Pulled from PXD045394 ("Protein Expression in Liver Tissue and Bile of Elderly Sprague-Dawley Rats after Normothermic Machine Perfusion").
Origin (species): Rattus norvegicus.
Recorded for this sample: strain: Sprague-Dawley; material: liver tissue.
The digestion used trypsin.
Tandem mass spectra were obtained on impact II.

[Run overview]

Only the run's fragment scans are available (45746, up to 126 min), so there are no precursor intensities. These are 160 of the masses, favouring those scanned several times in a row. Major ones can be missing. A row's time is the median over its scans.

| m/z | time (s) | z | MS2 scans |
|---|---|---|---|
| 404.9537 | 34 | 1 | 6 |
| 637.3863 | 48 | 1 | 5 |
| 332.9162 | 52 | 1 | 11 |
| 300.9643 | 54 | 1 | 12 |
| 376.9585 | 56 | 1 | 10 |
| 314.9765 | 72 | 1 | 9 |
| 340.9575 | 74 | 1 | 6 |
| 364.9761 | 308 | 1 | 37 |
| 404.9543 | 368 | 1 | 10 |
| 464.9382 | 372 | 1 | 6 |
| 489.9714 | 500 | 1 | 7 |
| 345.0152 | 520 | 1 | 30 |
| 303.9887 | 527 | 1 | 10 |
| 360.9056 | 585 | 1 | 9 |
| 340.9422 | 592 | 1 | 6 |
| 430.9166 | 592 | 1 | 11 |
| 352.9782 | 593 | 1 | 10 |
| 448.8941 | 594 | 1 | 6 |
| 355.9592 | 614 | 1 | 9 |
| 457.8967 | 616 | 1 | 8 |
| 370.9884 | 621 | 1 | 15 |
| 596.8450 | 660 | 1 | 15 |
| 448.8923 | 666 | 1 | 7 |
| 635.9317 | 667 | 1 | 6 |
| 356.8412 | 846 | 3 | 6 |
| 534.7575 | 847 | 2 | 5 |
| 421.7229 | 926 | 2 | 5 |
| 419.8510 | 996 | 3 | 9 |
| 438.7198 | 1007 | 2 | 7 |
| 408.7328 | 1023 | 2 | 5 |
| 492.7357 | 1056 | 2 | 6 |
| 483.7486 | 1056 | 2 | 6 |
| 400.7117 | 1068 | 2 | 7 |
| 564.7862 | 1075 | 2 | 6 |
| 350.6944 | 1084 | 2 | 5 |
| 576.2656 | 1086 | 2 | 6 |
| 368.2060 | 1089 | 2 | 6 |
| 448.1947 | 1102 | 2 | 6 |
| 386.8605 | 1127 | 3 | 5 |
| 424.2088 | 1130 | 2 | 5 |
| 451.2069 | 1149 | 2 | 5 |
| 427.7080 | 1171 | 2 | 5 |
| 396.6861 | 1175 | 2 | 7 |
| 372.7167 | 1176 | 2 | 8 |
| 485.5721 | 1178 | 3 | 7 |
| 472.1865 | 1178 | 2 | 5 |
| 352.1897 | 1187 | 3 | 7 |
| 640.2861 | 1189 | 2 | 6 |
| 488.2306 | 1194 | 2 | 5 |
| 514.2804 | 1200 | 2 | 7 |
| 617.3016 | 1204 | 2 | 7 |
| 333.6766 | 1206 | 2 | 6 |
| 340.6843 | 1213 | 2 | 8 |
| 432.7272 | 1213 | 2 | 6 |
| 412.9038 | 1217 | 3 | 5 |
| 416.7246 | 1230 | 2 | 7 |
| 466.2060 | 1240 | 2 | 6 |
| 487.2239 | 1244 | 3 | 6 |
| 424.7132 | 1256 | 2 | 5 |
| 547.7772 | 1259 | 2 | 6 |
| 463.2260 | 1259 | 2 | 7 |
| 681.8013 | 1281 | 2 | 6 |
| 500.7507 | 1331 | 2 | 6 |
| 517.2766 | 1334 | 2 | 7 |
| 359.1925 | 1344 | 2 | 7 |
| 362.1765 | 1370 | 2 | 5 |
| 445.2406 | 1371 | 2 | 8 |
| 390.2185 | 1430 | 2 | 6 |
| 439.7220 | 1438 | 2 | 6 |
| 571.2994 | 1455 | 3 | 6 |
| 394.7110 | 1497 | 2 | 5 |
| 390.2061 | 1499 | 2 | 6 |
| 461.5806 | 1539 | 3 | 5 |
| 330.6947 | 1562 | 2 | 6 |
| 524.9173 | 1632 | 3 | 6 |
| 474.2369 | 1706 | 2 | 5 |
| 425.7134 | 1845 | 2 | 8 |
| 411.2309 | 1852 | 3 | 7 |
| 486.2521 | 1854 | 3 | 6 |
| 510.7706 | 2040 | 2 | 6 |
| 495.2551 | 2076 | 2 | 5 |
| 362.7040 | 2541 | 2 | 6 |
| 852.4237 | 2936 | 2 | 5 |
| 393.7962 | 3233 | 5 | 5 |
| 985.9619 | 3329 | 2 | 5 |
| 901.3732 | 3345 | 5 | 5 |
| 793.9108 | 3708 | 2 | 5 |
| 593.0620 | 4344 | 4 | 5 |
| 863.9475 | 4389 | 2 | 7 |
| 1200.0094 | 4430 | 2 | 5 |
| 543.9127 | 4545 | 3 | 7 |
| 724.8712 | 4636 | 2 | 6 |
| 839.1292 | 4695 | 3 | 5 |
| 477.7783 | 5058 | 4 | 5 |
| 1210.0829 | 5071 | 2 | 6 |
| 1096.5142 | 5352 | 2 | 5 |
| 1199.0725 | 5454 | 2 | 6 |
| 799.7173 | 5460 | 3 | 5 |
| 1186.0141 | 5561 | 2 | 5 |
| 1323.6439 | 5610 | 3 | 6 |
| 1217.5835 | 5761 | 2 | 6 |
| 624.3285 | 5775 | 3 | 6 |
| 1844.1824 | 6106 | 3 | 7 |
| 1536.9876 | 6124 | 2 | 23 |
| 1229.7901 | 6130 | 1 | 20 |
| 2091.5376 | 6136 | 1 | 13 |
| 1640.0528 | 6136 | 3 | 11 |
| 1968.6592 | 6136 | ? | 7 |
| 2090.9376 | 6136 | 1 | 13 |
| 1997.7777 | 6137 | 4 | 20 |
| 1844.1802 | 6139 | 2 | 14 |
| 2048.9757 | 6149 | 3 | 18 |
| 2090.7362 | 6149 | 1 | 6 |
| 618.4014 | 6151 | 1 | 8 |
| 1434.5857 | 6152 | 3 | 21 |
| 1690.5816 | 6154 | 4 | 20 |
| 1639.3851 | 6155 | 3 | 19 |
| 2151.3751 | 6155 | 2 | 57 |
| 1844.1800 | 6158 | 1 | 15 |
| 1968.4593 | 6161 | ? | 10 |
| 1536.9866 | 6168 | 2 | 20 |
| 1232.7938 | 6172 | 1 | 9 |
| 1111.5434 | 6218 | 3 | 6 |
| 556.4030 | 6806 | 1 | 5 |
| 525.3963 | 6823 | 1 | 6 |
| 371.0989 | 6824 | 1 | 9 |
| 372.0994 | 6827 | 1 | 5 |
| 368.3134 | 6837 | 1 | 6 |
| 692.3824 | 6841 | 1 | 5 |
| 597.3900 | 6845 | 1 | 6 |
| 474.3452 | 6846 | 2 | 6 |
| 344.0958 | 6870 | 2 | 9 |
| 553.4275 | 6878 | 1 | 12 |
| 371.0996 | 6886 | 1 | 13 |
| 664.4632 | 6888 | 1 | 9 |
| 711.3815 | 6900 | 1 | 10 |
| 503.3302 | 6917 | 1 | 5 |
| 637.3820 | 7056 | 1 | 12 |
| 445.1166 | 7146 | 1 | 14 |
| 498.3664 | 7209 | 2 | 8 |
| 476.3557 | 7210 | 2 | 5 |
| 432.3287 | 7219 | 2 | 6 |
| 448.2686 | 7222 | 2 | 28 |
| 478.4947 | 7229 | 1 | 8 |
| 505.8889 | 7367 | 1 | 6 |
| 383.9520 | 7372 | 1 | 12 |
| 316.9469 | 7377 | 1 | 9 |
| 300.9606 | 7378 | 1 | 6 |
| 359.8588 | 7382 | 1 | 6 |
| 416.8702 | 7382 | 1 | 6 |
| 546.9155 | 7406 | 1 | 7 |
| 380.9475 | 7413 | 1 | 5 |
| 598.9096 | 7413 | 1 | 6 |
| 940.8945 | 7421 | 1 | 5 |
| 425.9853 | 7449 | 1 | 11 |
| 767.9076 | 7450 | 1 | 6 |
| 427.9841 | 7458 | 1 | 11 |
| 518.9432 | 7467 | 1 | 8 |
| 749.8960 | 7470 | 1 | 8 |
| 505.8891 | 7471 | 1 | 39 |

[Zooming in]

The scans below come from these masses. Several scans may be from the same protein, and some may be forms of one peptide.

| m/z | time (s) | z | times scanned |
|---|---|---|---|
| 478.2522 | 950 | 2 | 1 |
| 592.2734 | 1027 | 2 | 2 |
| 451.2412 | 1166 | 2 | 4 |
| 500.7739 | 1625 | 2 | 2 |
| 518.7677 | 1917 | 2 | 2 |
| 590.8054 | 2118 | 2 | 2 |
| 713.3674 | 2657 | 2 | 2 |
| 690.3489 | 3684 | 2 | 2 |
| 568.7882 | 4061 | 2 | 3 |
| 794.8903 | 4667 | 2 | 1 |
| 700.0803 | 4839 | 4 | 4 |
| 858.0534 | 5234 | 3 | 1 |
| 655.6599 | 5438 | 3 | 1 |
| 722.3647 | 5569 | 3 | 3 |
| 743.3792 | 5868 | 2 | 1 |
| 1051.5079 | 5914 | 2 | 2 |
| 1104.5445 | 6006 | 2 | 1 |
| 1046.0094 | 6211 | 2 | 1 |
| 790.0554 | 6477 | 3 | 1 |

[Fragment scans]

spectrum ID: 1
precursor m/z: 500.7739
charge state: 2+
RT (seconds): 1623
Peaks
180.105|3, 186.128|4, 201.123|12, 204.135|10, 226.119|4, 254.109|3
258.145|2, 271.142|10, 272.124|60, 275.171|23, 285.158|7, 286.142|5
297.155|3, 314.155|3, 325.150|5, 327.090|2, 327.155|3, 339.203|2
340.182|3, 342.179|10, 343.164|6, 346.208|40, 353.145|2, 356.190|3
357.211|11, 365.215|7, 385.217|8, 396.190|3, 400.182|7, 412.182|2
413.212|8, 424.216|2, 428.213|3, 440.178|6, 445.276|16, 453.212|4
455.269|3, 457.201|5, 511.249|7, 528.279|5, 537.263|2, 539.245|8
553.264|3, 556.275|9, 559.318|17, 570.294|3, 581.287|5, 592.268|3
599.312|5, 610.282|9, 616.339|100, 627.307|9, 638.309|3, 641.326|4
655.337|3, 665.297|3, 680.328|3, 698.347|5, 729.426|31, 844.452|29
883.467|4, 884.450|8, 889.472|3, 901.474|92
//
Ion assignments: y7+ at 616.339, y10+ at 901.474, b3+ at 272.124, y4+ at 346.208, y8+ at 729.426, y9+ at 844.452, y3+ at 275.171, y6+ at 559.318, y5+ at 445.276, y2+ at 204.135, int. GNV at 271.142, int. GNVA at 342.179, b6+ at 556.275, b6-NH3+ at 539.245, y10-NH3+ at 884.450, int. LGN at 285.158, y8++ at 365.215, int. DLGN at 400.182, a6+ at 528.279, y7-NH3+ at 599.312, int. GDL at 286.142, y10-H2O+ at 883.467, int. NVAA at 356.190, b7+ at 655.337, b7-NH3+ at 638.309, y3-NH3+ at 258.145, b5-H2O+ at 424.216
Rank 1: VGDLGNVAAGK - 99%
Protein: Superoxide dismutase [Cu-Zn] (Sod1, P07632)

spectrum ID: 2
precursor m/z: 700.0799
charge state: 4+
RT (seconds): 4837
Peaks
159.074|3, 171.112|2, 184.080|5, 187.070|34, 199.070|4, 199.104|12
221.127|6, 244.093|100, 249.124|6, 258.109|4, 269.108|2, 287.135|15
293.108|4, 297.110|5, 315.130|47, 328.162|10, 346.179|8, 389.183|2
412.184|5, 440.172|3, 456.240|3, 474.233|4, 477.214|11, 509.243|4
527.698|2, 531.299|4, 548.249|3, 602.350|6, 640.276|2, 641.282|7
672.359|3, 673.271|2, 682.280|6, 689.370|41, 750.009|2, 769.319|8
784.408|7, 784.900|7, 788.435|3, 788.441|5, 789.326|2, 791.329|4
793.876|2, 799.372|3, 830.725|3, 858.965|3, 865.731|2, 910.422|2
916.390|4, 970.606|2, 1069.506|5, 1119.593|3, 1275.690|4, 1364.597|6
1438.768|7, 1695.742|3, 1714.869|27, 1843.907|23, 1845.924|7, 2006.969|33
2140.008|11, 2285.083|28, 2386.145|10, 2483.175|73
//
Ion assignments: b3+ at 244.093, y20+ at 2483.175, b4+ at 315.130, y6+ at 689.370, b2+ at 187.070, y16+ at 2006.969, y18+ at 2285.083, y14+ at 1714.869, y15+ at 1843.907, a4+ at 287.135, int. PTFM at 477.214, y19+ at 2386.145, int. PTFMYE at 769.319, y12+ at 1438.768, y13++ at 784.408, int. TF at 249.124, y5+ at 602.350, int. TF-CO at 221.127, y17++ at 1069.506, b5+ at 412.184, y7+ at 788.441, y11+ at 1275.690, y4+ at 531.299, b8+ at 791.329, y6-NH3+ at 672.359, int. AMRP at 456.240, a2+ at 159.074, y10+ at 1119.593, int. VSAM at 389.183, int. PTFMY at 640.276
Rank 1: DAGAPTFMYEFEYRPSFVSAMRPK - 99%
Protein: Carboxylesterase 1D (Ces1d, P16303)

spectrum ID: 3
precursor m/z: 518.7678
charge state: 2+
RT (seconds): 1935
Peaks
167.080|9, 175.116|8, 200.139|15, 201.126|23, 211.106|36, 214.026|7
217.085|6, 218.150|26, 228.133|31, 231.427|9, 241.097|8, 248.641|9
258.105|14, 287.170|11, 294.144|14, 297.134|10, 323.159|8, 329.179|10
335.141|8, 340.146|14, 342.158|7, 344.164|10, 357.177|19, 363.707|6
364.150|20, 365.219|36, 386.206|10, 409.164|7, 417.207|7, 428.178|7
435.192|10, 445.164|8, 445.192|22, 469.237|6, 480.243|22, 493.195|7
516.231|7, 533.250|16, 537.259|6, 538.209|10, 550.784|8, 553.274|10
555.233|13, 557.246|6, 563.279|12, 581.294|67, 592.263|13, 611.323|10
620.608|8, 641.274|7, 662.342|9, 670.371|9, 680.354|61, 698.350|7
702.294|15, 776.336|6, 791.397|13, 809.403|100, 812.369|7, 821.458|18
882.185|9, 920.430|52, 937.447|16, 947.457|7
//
Ion assignments: y7+ at 809.403, y5+ at 581.294, y6+ at 680.354, y8-NH3+ at 920.430, y3+ at 365.219, b2-NH3+ at 211.106, b2+ at 228.133, y2+ at 218.150, y2-NH3+ at 201.126, int. EVTD at 445.192, y4+ at 480.243, int. TDF at 364.150, b3+ at 357.177, y8+ at 937.447, a2+ at 200.139, b3-NH3+ at 340.146, y7-H2O+ at 791.397, y5-H2O+ at 563.279, a3+ at 329.179, y6-H2O+ at 662.342, y8++ at 469.237
Rank 1: VQEVTDFAK - 99%
Protein: Albumin (Alb, P02770)

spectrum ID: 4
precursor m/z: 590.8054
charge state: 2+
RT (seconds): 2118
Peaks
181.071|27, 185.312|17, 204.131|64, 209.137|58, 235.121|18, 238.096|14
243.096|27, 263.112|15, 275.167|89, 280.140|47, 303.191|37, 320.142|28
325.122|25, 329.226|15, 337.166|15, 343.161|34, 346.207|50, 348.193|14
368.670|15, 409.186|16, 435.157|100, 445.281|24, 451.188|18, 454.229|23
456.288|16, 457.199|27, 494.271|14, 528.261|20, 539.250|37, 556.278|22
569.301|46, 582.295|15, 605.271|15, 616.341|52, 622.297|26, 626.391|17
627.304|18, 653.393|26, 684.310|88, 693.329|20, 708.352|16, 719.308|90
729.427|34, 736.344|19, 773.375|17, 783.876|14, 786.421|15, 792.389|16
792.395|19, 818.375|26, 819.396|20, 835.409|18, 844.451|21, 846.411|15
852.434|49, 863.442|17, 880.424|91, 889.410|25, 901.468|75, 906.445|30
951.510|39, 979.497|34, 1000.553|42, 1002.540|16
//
Relative to scan 1, the neutral mass is about 180.06 Da heavier. The peaks in common include that scan's y2+, y3+, y4+, y5+, y7+, y8+, y9+ and y10+. Shifted by that mass: scan 1's b6+ to 736.344 (b7+ here), b7+ to 835.409 (b8+ here).
Ion assignments: b7-NH3+ at 719.308, y3+ at 275.167, y10+ at 901.468, y2+ at 204.131, y7+ at 616.341, y4+ at 346.207, b2+ at 280.140, y11+ at 1000.553, int. GDLG at 343.161, y8+ at 729.427, b9+ at 906.445, b1+ at 181.071, b6+ at 622.297, b8-NH3+ at 818.375, b9-NH3+ at 889.410, y5+ at 445.281, y9+ at 844.451, b7+ at 736.344, b8+ at 835.409, b7++ at 368.670, parent-NH3++ at 582.295, b3+ at 337.166
Rank 1: [Carbamyl]-HVGDLGNVAAGK - 85% or another sequence or form - 15%
Protein: Superoxide dismutase [Cu-Zn] (Sod1, P07632)

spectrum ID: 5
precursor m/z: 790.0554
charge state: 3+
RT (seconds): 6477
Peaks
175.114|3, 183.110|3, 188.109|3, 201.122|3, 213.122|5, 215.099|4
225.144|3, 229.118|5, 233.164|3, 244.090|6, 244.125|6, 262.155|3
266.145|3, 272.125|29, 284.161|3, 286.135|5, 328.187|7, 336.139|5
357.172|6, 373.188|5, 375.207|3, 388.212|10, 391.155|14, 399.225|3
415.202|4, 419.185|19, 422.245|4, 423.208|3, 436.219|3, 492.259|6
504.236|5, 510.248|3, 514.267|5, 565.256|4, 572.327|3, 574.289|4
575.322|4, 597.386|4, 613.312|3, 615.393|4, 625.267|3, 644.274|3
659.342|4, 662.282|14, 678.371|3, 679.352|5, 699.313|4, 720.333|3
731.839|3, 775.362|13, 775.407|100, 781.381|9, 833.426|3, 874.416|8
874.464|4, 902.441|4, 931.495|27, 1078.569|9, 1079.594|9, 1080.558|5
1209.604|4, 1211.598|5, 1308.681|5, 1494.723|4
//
Ion assignments: y7+ at 775.407, b2+ at 272.125, y9+ at 931.495, b3+ at 419.185, b5+ at 662.282, b6+ at 775.362, y7++ at 388.212, y10+ at 1078.569, b7+ at 874.416, int. DLV at 328.187, a2+ at 244.125, y4+ at 492.259, int. DL at 229.118, int. MFG at 336.139, y12+ at 1308.681, int. PSVMV at 514.267, int. PSVM at 415.202, y11+ at 1209.604, y8+ at 874.464, b13+ at 1494.723, int. DL-CO at 201.122, y6+ at 678.371, y2+ at 262.155, int. DLVA at 399.225, b5-H2O+ at 644.274, int. VPS at 284.161
Rank 1: [Carbamyl]-DLFQDLVADVMFGVPSVMVSR - 90%
Protein: Carboxylesterase 1D (Ces1d, P16303)

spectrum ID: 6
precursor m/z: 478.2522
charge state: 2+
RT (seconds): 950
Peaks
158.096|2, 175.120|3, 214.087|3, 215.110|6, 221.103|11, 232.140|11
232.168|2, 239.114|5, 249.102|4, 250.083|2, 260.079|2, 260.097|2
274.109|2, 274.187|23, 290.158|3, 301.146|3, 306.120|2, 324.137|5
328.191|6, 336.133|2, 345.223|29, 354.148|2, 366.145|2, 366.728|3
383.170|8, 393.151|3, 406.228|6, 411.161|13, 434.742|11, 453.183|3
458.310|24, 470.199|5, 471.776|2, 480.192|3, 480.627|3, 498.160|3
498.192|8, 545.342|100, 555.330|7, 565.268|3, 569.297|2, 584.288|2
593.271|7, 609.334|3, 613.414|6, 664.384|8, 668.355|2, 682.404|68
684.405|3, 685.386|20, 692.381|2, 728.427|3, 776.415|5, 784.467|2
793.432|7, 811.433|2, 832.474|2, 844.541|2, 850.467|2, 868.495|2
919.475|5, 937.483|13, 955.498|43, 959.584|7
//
Ion assignments: y5+ at 545.342, y6+ at 682.404, parent+ at 955.498, y3+ at 345.223, y4+ at 458.310, b4+ at 411.161, y8++ at 434.742, y2+ at 232.140, b5+ at 498.192, a4+ at 383.170, y6-H2O+ at 664.384, b6-H2O+ at 593.271, y7-H2O+ at 793.432, y2-NH3+ at 215.110, y7++ at 406.228, a5+ at 470.199, y1+ at 175.120, b5-H2O+ at 480.192, b4-H2O+ at 393.151, b3+ at 274.109, y8-H2O+ at 850.467, y1-NH3+ at 158.096, y7+ at 811.433
Rank 1: SGEHSIIGR - 99%
Protein: Superoxide dismutase [Cu-Zn] (Sod1, P07632)

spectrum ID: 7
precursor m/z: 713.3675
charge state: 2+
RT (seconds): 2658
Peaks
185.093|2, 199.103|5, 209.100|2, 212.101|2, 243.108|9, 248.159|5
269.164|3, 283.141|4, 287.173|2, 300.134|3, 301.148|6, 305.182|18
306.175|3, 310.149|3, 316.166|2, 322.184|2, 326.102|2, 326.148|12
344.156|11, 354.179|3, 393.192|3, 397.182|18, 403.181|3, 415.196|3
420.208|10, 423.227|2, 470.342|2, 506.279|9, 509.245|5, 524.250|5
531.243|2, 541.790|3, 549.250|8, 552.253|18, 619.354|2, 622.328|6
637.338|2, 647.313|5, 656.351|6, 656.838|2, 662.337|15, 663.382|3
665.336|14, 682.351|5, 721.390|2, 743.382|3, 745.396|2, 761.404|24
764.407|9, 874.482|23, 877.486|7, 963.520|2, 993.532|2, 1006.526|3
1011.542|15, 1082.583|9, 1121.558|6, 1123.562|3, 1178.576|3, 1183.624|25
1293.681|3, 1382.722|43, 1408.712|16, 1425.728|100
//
Ion assignments: no ion series assigned
Rank 1: not identified

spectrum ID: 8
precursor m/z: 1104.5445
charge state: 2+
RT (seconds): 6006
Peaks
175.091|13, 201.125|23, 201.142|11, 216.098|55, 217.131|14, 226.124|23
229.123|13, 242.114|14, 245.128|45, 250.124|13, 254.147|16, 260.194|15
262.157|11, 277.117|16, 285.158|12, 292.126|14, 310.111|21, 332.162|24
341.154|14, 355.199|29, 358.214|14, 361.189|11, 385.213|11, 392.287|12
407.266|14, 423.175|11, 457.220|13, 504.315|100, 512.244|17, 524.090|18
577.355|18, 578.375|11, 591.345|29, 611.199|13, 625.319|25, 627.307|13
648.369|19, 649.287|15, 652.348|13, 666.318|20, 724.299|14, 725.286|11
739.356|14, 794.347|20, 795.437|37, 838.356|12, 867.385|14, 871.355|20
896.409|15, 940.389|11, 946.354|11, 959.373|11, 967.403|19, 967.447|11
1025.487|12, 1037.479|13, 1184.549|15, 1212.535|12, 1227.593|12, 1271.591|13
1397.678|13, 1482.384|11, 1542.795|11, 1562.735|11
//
Ion assignments: no ion series assigned
Rank 1: no reliable match

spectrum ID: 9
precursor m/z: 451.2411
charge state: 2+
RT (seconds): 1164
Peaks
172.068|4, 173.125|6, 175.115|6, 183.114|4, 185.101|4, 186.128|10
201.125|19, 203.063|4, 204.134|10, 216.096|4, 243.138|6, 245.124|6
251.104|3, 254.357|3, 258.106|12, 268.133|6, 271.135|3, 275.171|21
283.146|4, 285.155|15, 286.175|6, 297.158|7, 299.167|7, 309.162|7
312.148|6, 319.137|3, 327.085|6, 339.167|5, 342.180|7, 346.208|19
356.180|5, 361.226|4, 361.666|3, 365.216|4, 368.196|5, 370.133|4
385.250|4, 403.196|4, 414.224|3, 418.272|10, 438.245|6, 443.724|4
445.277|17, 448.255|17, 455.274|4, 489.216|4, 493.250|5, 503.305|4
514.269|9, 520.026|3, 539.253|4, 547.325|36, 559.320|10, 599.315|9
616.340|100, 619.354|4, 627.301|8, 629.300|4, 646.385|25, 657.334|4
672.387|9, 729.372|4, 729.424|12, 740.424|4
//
Against scan 1, this peptide measures about 99.07 Da lighter. The peaks in common include that scan's y2+, y3+, y4+, y5+, y6+, y7+, y8+ and y8++.
Ion assignments: y7+ at 616.340, y3+ at 275.171, y4+ at 346.208, y5+ at 445.277, int. LGN at 285.155, y8+ at 729.424, y2+ at 204.134, y6+ at 559.320, y7-NH3+ at 599.315, y8++ at 365.216
Rank 1: GDLGNVAAGK - 99%
Protein: Superoxide dismutase [Cu-Zn] (Sod1, P07632)

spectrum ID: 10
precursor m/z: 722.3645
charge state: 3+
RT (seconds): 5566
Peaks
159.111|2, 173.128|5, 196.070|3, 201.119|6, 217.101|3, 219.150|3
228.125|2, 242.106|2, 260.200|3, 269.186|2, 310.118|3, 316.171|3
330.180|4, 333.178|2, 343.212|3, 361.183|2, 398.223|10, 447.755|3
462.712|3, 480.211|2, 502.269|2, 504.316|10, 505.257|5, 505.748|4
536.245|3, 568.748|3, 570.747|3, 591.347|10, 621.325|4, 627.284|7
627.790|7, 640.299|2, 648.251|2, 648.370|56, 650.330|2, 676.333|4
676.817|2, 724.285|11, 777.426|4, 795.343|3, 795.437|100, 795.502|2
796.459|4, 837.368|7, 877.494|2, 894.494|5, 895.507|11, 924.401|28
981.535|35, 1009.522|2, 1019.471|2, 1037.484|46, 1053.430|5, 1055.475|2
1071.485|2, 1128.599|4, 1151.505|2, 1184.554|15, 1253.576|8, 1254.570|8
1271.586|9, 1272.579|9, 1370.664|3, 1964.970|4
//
Ion assignments: y7+ at 795.437, y6+ at 648.370, b10+ at 1037.484, y9+ at 981.535, b9+ at 924.401, b11+ at 1184.554, y4+ at 504.316, y7++ at 398.223, y5+ at 591.347, b12+ isotope at 1272.579, b12+ at 1271.586, b12-H2O+ isotope at 1254.570, b12-H2O+ at 1253.576, b12-H2O++ isotope at 627.790, b12-H2O++ at 627.284, b2+ at 201.119, a2+ at 173.128, y18+ at 1964.970, y10+ at 1128.599, y7-H2O+ at 777.426, b13+ at 1370.664, y8++ at 447.755, y6-NH3++ at 316.171, y2+ at 260.200, b10-H2O+ at 1019.471, b13-H2O++ at 676.817
Rank 1: TVIGDHGDELFSVFGSPFLK - 60% or TVIGDHGDEIFSVFGSPFLK - 35%
Protein: Carboxylesterase 1D (Ces1d, P16303)

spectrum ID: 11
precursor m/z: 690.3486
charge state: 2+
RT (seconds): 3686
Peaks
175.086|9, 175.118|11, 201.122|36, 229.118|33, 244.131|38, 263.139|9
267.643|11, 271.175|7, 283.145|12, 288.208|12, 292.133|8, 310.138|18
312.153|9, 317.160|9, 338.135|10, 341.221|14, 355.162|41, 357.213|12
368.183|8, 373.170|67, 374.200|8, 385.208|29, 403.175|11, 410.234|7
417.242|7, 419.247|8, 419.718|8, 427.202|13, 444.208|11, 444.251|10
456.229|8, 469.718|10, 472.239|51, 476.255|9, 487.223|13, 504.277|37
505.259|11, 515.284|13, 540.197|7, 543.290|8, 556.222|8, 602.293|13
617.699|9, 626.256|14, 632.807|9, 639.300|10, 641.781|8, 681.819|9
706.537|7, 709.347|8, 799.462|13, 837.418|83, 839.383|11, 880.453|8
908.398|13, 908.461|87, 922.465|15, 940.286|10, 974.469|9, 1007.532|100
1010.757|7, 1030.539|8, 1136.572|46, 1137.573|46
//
Ion assignments: y8+ at 1007.532, y7+ at 908.461, y6+ at 837.418, b3+ at 373.170, b4+ at 472.239, y9+ isotope at 1137.573, y9+ at 1136.572, b3-H2O+ at 355.162, b2+ at 244.131, y4+ at 504.277, int. EV-CO at 201.122, int. EV at 229.118, y2+ at 288.208, int. KEV at 357.213, y1+ at 175.118, b5-H2O++ at 263.139, y2-NH3+ at 271.175, y3+ at 417.242
Rank 1: DKEVAFWSELR - 99%
Protein: Carboxylesterase 1D (Ces1d, P16303)

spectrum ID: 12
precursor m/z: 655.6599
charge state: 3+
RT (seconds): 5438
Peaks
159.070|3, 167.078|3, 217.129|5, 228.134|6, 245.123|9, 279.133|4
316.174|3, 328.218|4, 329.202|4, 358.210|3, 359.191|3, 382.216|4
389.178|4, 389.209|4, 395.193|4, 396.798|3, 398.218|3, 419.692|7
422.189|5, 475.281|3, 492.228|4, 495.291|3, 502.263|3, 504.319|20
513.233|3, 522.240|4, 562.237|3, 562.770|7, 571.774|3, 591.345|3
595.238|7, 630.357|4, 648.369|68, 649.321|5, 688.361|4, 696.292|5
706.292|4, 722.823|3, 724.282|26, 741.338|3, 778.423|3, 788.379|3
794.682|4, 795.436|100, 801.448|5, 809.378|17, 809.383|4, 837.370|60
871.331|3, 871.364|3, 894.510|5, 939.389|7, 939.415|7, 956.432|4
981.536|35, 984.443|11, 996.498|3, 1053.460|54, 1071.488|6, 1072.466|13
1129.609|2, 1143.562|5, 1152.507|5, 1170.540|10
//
Ion assignments: y7+ at 795.436, y6+ at 648.369, b8+ at 837.370, b10-H2O+ at 1053.460, y9+ at 981.536, b7+ at 724.282, y4+ at 504.319, a8+ at 809.378, b9+ at 984.443, b11+ at 1170.540, b6+ at 595.238, b10+ at 1071.488, y8+ at 894.510, a7+ at 696.292, b7-H2O+ at 706.292, int. FGSP at 389.178, y6-H2O+ at 630.357, y7++ at 398.218, y6-NH3++ at 316.174, y7-NH3+ at 778.423, y5+ at 591.345, int. PFL at 358.210
Rank 1: IGDHGDELFSVFGSPFLK - 80% or IGDHGDEIFSVFGSPFLK - 20%
Protein: Carboxylesterase 1D (Ces1d, P16303)

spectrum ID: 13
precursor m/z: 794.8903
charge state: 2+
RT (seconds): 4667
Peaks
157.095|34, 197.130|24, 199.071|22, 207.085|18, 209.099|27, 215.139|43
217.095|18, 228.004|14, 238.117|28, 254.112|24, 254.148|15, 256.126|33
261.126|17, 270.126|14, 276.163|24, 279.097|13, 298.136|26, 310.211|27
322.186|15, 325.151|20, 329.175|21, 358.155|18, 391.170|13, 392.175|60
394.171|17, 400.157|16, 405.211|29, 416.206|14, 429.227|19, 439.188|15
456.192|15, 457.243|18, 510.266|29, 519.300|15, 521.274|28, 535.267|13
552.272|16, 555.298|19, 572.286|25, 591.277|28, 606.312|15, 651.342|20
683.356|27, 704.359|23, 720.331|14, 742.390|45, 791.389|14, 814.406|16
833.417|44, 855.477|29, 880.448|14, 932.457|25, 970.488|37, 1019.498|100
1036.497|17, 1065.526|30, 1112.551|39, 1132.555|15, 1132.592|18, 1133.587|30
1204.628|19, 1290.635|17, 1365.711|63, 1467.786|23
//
Ion assignments: y7+ at 1019.498, y6+ at 833.417, y5+ at 704.359, y8+ at 1132.592, y10+ at 1290.635, b7-H2O+ at 552.272, b6-H2O+ at 439.188
Rank 1: GGSPSALWEITWER - 90%
Protein: Golgi brefeldin A resistant guanine nucleotide exchange factor 1 (Gbf1, F1M8X9)

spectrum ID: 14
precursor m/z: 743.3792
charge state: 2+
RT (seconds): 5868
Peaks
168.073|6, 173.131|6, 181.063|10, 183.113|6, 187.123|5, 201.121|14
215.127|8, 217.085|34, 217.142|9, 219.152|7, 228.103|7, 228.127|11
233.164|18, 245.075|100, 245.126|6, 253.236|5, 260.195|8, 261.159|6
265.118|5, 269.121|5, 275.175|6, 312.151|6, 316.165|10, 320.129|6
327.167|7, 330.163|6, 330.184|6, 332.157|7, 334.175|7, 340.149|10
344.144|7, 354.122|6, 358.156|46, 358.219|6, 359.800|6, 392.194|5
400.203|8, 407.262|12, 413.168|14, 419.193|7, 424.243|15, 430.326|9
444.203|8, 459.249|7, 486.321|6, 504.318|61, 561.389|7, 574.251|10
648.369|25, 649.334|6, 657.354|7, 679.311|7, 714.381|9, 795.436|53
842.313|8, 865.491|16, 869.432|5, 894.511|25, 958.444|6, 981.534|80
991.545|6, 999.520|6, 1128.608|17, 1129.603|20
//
Ion assignments: b2+ at 245.075, y9+ at 981.534, y4+ at 504.318, y7+ at 795.436, b3+ at 358.156, a2+ at 217.085, y8+ at 894.511, y6+ at 648.369, y10+ isotope at 1129.603, int. LF-CO at 233.164, y10+ at 1128.608, y3+ at 407.262, b3-H2O+ at 340.149, int. FSV-H2O at 316.165, b5-H2O+ at 574.251, y2+ at 260.195, int. SPF at 332.157, int. FSV at 334.175, a3+ at 330.163, int. LF at 261.159, int. PF at 245.126
Rank 1: DELFSVFGSPFLK - 80% or DEIFSVFGSPFLK - 20%
Protein: Carboxylesterase 1D (Ces1d, P16303)

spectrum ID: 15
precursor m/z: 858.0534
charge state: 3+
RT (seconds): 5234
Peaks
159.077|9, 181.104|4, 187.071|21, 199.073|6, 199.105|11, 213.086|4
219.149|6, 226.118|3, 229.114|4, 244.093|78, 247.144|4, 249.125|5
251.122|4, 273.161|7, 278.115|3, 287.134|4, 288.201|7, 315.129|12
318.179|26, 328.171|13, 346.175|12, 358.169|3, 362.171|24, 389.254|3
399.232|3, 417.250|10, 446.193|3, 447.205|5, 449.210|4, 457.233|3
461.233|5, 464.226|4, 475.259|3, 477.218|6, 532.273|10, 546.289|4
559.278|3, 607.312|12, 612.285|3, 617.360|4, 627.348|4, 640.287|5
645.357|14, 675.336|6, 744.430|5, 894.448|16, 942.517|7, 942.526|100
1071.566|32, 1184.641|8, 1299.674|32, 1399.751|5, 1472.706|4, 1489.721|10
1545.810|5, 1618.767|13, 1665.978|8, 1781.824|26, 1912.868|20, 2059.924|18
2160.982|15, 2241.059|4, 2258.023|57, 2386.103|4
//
Relative to scan 2, this peptide measures about 225.15 Da lighter. Shared peaks include scan 2's b2+, b3+ and b4+. Shifted by that mass: scan 2's y6+ to 464.226 (y4+ here), y10+ to 894.448 (y8+ here), y14+ to 1489.721 (y12+ here), y15+ to 1618.767 (y13+ here), y16+ to 1781.824 (y14+ here).
Ion assignments: b3+ at 244.093, y18+ at 2258.023, y14+ at 1781.824, b2+ at 187.071, y15+ at 1912.868, y16+ at 2059.924, y8+ at 894.448, y17+ at 2160.982, y13+ at 1618.767, int. PTF at 346.175, y10++ at 607.312, b4+ at 315.129, int. PT at 199.105, y12+ at 1489.721, a2+ at 159.077, int. PTFM at 477.218, int. FV-CO at 219.149, y4-NH3+ at 447.205, int. EYR at 449.210, int. FV at 247.144, y20+ at 2386.103, y4+ at 464.226, y12-NH3+ at 1472.706, a4+ at 287.134, int. GAP at 226.118
Rank 1: DAGAPTFMYEFEYRPSFVSAMR - 99%
Protein: Carboxylesterase 1D (Ces1d, P16303)

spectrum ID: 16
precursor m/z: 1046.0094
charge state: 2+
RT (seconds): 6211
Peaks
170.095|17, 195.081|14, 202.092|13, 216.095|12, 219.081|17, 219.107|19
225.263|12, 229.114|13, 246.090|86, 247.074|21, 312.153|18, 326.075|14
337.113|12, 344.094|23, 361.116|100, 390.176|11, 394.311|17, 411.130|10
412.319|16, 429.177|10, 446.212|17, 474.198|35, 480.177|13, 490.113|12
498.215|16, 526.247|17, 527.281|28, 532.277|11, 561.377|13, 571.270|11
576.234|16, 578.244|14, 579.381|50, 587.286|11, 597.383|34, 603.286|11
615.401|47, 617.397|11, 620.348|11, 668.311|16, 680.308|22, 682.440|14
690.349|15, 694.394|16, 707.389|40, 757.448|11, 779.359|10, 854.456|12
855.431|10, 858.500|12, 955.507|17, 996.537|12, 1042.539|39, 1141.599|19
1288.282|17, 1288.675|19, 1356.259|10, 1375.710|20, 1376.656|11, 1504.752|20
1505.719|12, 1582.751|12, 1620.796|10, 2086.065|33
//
Ion assignments: b3+ at 361.116, b2+ at 246.090, y6+ at 707.389, y9+ at 1042.539, b4+ at 474.198, b3-NH3+ at 344.094, y12+ at 1375.710, y13+ at 1504.752, y10+ at 1141.599, y11+ at 1288.675, a4+ at 446.212, y8+ at 955.507, y6-NH3+ at 690.349, y7+ at 854.456, b5+ at 587.286, y5+ at 620.348
Rank 1: NMDLLESFVSTFSFQGLR - 99%
Protein: Golgi brefeldin A resistant guanine nucleotide exchange factor 1 (Gbf1, F1M8X9)

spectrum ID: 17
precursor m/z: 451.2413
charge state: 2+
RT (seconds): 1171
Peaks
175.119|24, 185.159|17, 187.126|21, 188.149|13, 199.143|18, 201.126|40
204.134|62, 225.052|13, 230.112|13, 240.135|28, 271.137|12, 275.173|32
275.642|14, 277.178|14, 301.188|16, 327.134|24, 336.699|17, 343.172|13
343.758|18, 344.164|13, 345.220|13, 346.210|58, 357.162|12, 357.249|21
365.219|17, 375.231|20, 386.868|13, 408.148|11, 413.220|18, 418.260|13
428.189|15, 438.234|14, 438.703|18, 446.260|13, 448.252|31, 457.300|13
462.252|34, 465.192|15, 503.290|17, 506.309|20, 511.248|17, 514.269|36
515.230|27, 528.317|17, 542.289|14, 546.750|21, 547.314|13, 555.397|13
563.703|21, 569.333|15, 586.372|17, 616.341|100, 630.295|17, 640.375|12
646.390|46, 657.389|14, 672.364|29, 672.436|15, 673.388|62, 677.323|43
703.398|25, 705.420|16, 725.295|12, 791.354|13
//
Same precursor as scan 9 and at about the same time. Shared peaks include that scan's y2+, y3+, y4+, y7+ and y8++.
Ion assignments: y7+ at 616.341, y2+ at 204.134, y4+ at 346.210, y3+ at 275.173, y8++ at 365.219, y6-NH3+ at 542.289
Rank 1: GDLGNVAAGK - 99%
Protein: Superoxide dismutase [Cu-Zn] (Sod1, P07632)

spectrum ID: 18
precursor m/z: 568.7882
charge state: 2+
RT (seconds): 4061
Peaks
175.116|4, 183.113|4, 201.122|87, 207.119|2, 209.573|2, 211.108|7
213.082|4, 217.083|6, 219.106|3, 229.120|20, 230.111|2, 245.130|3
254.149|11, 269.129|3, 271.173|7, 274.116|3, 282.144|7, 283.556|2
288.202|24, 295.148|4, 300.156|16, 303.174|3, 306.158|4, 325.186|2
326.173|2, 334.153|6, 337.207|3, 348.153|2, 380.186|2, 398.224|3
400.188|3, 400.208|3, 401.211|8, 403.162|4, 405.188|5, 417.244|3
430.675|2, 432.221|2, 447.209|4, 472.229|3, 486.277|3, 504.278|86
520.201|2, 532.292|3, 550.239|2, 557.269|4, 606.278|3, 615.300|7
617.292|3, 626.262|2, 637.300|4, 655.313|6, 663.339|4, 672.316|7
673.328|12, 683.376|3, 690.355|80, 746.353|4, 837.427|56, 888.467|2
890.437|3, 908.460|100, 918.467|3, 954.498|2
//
Relative to scan 11, the neutral mass is about 243.12 Da lighter. Shared peaks include scan 11's y1+, y2+, y3+, y4+, y6+ and y7+. Shifted by that mass: scan 11's b4+ to 229.120 (b2+ here).
Ion assignments: y7+ at 908.460, a2+ at 201.122, y4+ at 504.278, y5+ at 690.355, y6+ at 837.427, y2+ at 288.202, b2+ at 229.120, b3+ at 300.156, y5-NH3+ at 673.328, y2-NH3+ at 271.173, b3-H2O+ at 282.144, b2-H2O+ at 211.108, b5-H2O+ at 615.300, int. SE at 217.083, int. FW at 334.153, int. AFW at 405.188, y1+ at 175.116, int. WSE at 403.162, int. FW-CO at 306.158, y3+ at 417.244, y7-H2O+ at 890.437, int. WS at 274.116
Rank 1: EVAFWSELR - 99%
Protein: Carboxylesterase 1D (Ces1d, P16303)

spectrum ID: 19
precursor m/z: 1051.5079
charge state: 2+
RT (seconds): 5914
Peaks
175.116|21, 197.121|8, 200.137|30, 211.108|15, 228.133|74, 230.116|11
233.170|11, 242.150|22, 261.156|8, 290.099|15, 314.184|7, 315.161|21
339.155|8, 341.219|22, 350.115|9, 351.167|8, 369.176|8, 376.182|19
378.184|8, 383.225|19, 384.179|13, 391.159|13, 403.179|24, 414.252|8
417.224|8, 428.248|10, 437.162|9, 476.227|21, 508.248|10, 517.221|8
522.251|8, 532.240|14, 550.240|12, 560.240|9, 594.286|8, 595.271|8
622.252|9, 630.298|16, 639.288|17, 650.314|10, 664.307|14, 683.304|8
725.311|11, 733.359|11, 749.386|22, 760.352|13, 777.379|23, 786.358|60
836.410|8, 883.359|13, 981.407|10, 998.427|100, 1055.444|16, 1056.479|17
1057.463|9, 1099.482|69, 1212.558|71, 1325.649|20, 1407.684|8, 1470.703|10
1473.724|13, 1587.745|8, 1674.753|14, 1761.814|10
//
Ion assignments: y7+ at 998.427, b2+ at 228.133, y9+ at 1212.558, y8+ at 1099.482, y5+ at 786.358, a2+ at 200.137, int. LSSD at 403.179, b7+ at 777.379, a7+ at 749.386, b3+ at 341.219, y3+ at 476.227, y1+ at 175.116, y10+ at 1325.649, int. DFL at 376.182, y4+ at 639.288, b6+ at 630.298, b2-NH3+ at 211.108, int. SSD at 290.099, y13+ at 1674.753, b7-NH3+ at 760.352, y6-H2O+ at 883.359, y8++ at 550.240, b4+ at 428.248, y7-NH3+ at 981.407, y14+ at 1761.814, int. SSDF at 437.162, y4-NH3+ at 622.252, y12+ at 1587.745
Rank 1: INLSSDFLITPDFYWDR - 99%
Protein: DUF155 domain-containing protein (Rmnd1, Q1W176)

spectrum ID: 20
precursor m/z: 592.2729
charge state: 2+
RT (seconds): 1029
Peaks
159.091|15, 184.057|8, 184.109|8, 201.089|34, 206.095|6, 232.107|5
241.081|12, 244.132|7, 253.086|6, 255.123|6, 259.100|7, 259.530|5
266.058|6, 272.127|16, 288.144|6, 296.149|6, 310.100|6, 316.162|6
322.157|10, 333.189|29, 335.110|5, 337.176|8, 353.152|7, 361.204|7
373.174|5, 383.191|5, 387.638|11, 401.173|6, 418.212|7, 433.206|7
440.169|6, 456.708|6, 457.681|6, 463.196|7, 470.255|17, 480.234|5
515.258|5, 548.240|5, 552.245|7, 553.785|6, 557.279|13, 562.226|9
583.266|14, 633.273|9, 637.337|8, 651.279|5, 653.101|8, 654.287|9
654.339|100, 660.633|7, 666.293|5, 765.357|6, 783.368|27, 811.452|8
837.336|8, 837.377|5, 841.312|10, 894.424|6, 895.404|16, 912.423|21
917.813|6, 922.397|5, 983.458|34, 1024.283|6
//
Ion assignments: y5+ at 654.339, b2+ at 201.089, y8+ at 983.458, y2+ at 333.189, y6+ at 783.368, y7+ at 912.423, y3+ at 470.255, b3+ at 272.127, y7-NH3+ at 895.404, imm. W at 159.091, parent-H2O++ at 583.266, y4+ at 557.279, a3+ at 244.132, y7++ at 456.708, y6-H2O+ at 765.357, y2-NH3+ at 316.162, y7-H2O+ at 894.424, b4+ at 401.173, y6-H2O++ at 383.191, a4+ at 373.174
Rank 1: EAAEEPSHWK - 99%
Protein: Carboxylesterase 1D (Ces1d, P16303)

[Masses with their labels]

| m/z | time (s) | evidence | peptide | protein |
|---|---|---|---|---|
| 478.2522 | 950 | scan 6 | SGEHSIIGR | Sod1 |
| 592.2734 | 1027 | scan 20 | EAAEEPSHWK | Ces1d |
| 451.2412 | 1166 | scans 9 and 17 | GDLGNVAAGK | Sod1 |
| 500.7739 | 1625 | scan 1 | VGDLGNVAAGK | Sod1 |
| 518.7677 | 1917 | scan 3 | VQEVTDFAK | Alb |
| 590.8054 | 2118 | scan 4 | [Carbamyl]-HVGDLGNVAAGK | Sod1 |
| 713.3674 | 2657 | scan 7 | not assigned | - |
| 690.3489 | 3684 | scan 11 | DKEVAFWSELR | Ces1d |
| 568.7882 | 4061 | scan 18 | EVAFWSELR | Ces1d |
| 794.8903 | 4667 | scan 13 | GGSPSALWEITWER | Gbf1 |
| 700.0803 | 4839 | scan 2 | DAGAPTFMYEFEYRPSFVSAMRPK | Ces1d |
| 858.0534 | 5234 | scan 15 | DAGAPTFMYEFEYRPSFVSAMR | Ces1d |
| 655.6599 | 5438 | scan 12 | IGDHGDELFSVFGSPFLK (I or L uncertain) | Ces1d |
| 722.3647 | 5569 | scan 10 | TVIGDHGDELFSVFGSPFLK (I or L uncertain) | Ces1d |
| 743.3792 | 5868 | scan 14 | DELFSVFGSPFLK (I or L uncertain) | Ces1d |
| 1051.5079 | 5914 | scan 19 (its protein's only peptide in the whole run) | INLSSDFLITPDFYWDR | Rmnd1 (rests on one peptide) |
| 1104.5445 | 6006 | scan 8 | not assigned | - |
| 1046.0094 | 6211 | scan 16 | NMDLLESFVSTFSFQGLR | Gbf1 |
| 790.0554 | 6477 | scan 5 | [Carbamyl]-DLFQDLVADVMFGVPSVMVSR | Ces1d |

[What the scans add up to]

- Scans 1, 4, 6, 9 and 17: 4 peptides of Superoxide dismutase [Cu-Zn] (Sod1, P07632). These scans cover residues 81-92 and 108-116 of its 154 residues.
- Scans 2, 5, 10, 11, 12, 14, 15, 18 and 20: 9 peptides of Carboxylesterase 1D (Ces1d, P16303). These scans cover residues 413-433, 437-480, 539-549 and 552-561 of its 565 residues.
- Scans 13 and 16: 2 peptides of Golgi brefeldin A resistant guanine nucleotide exchange factor 1 (Gbf1, F1M8X9). These scans cover residues 761-778 and 1694-1707 of its 1862 residues.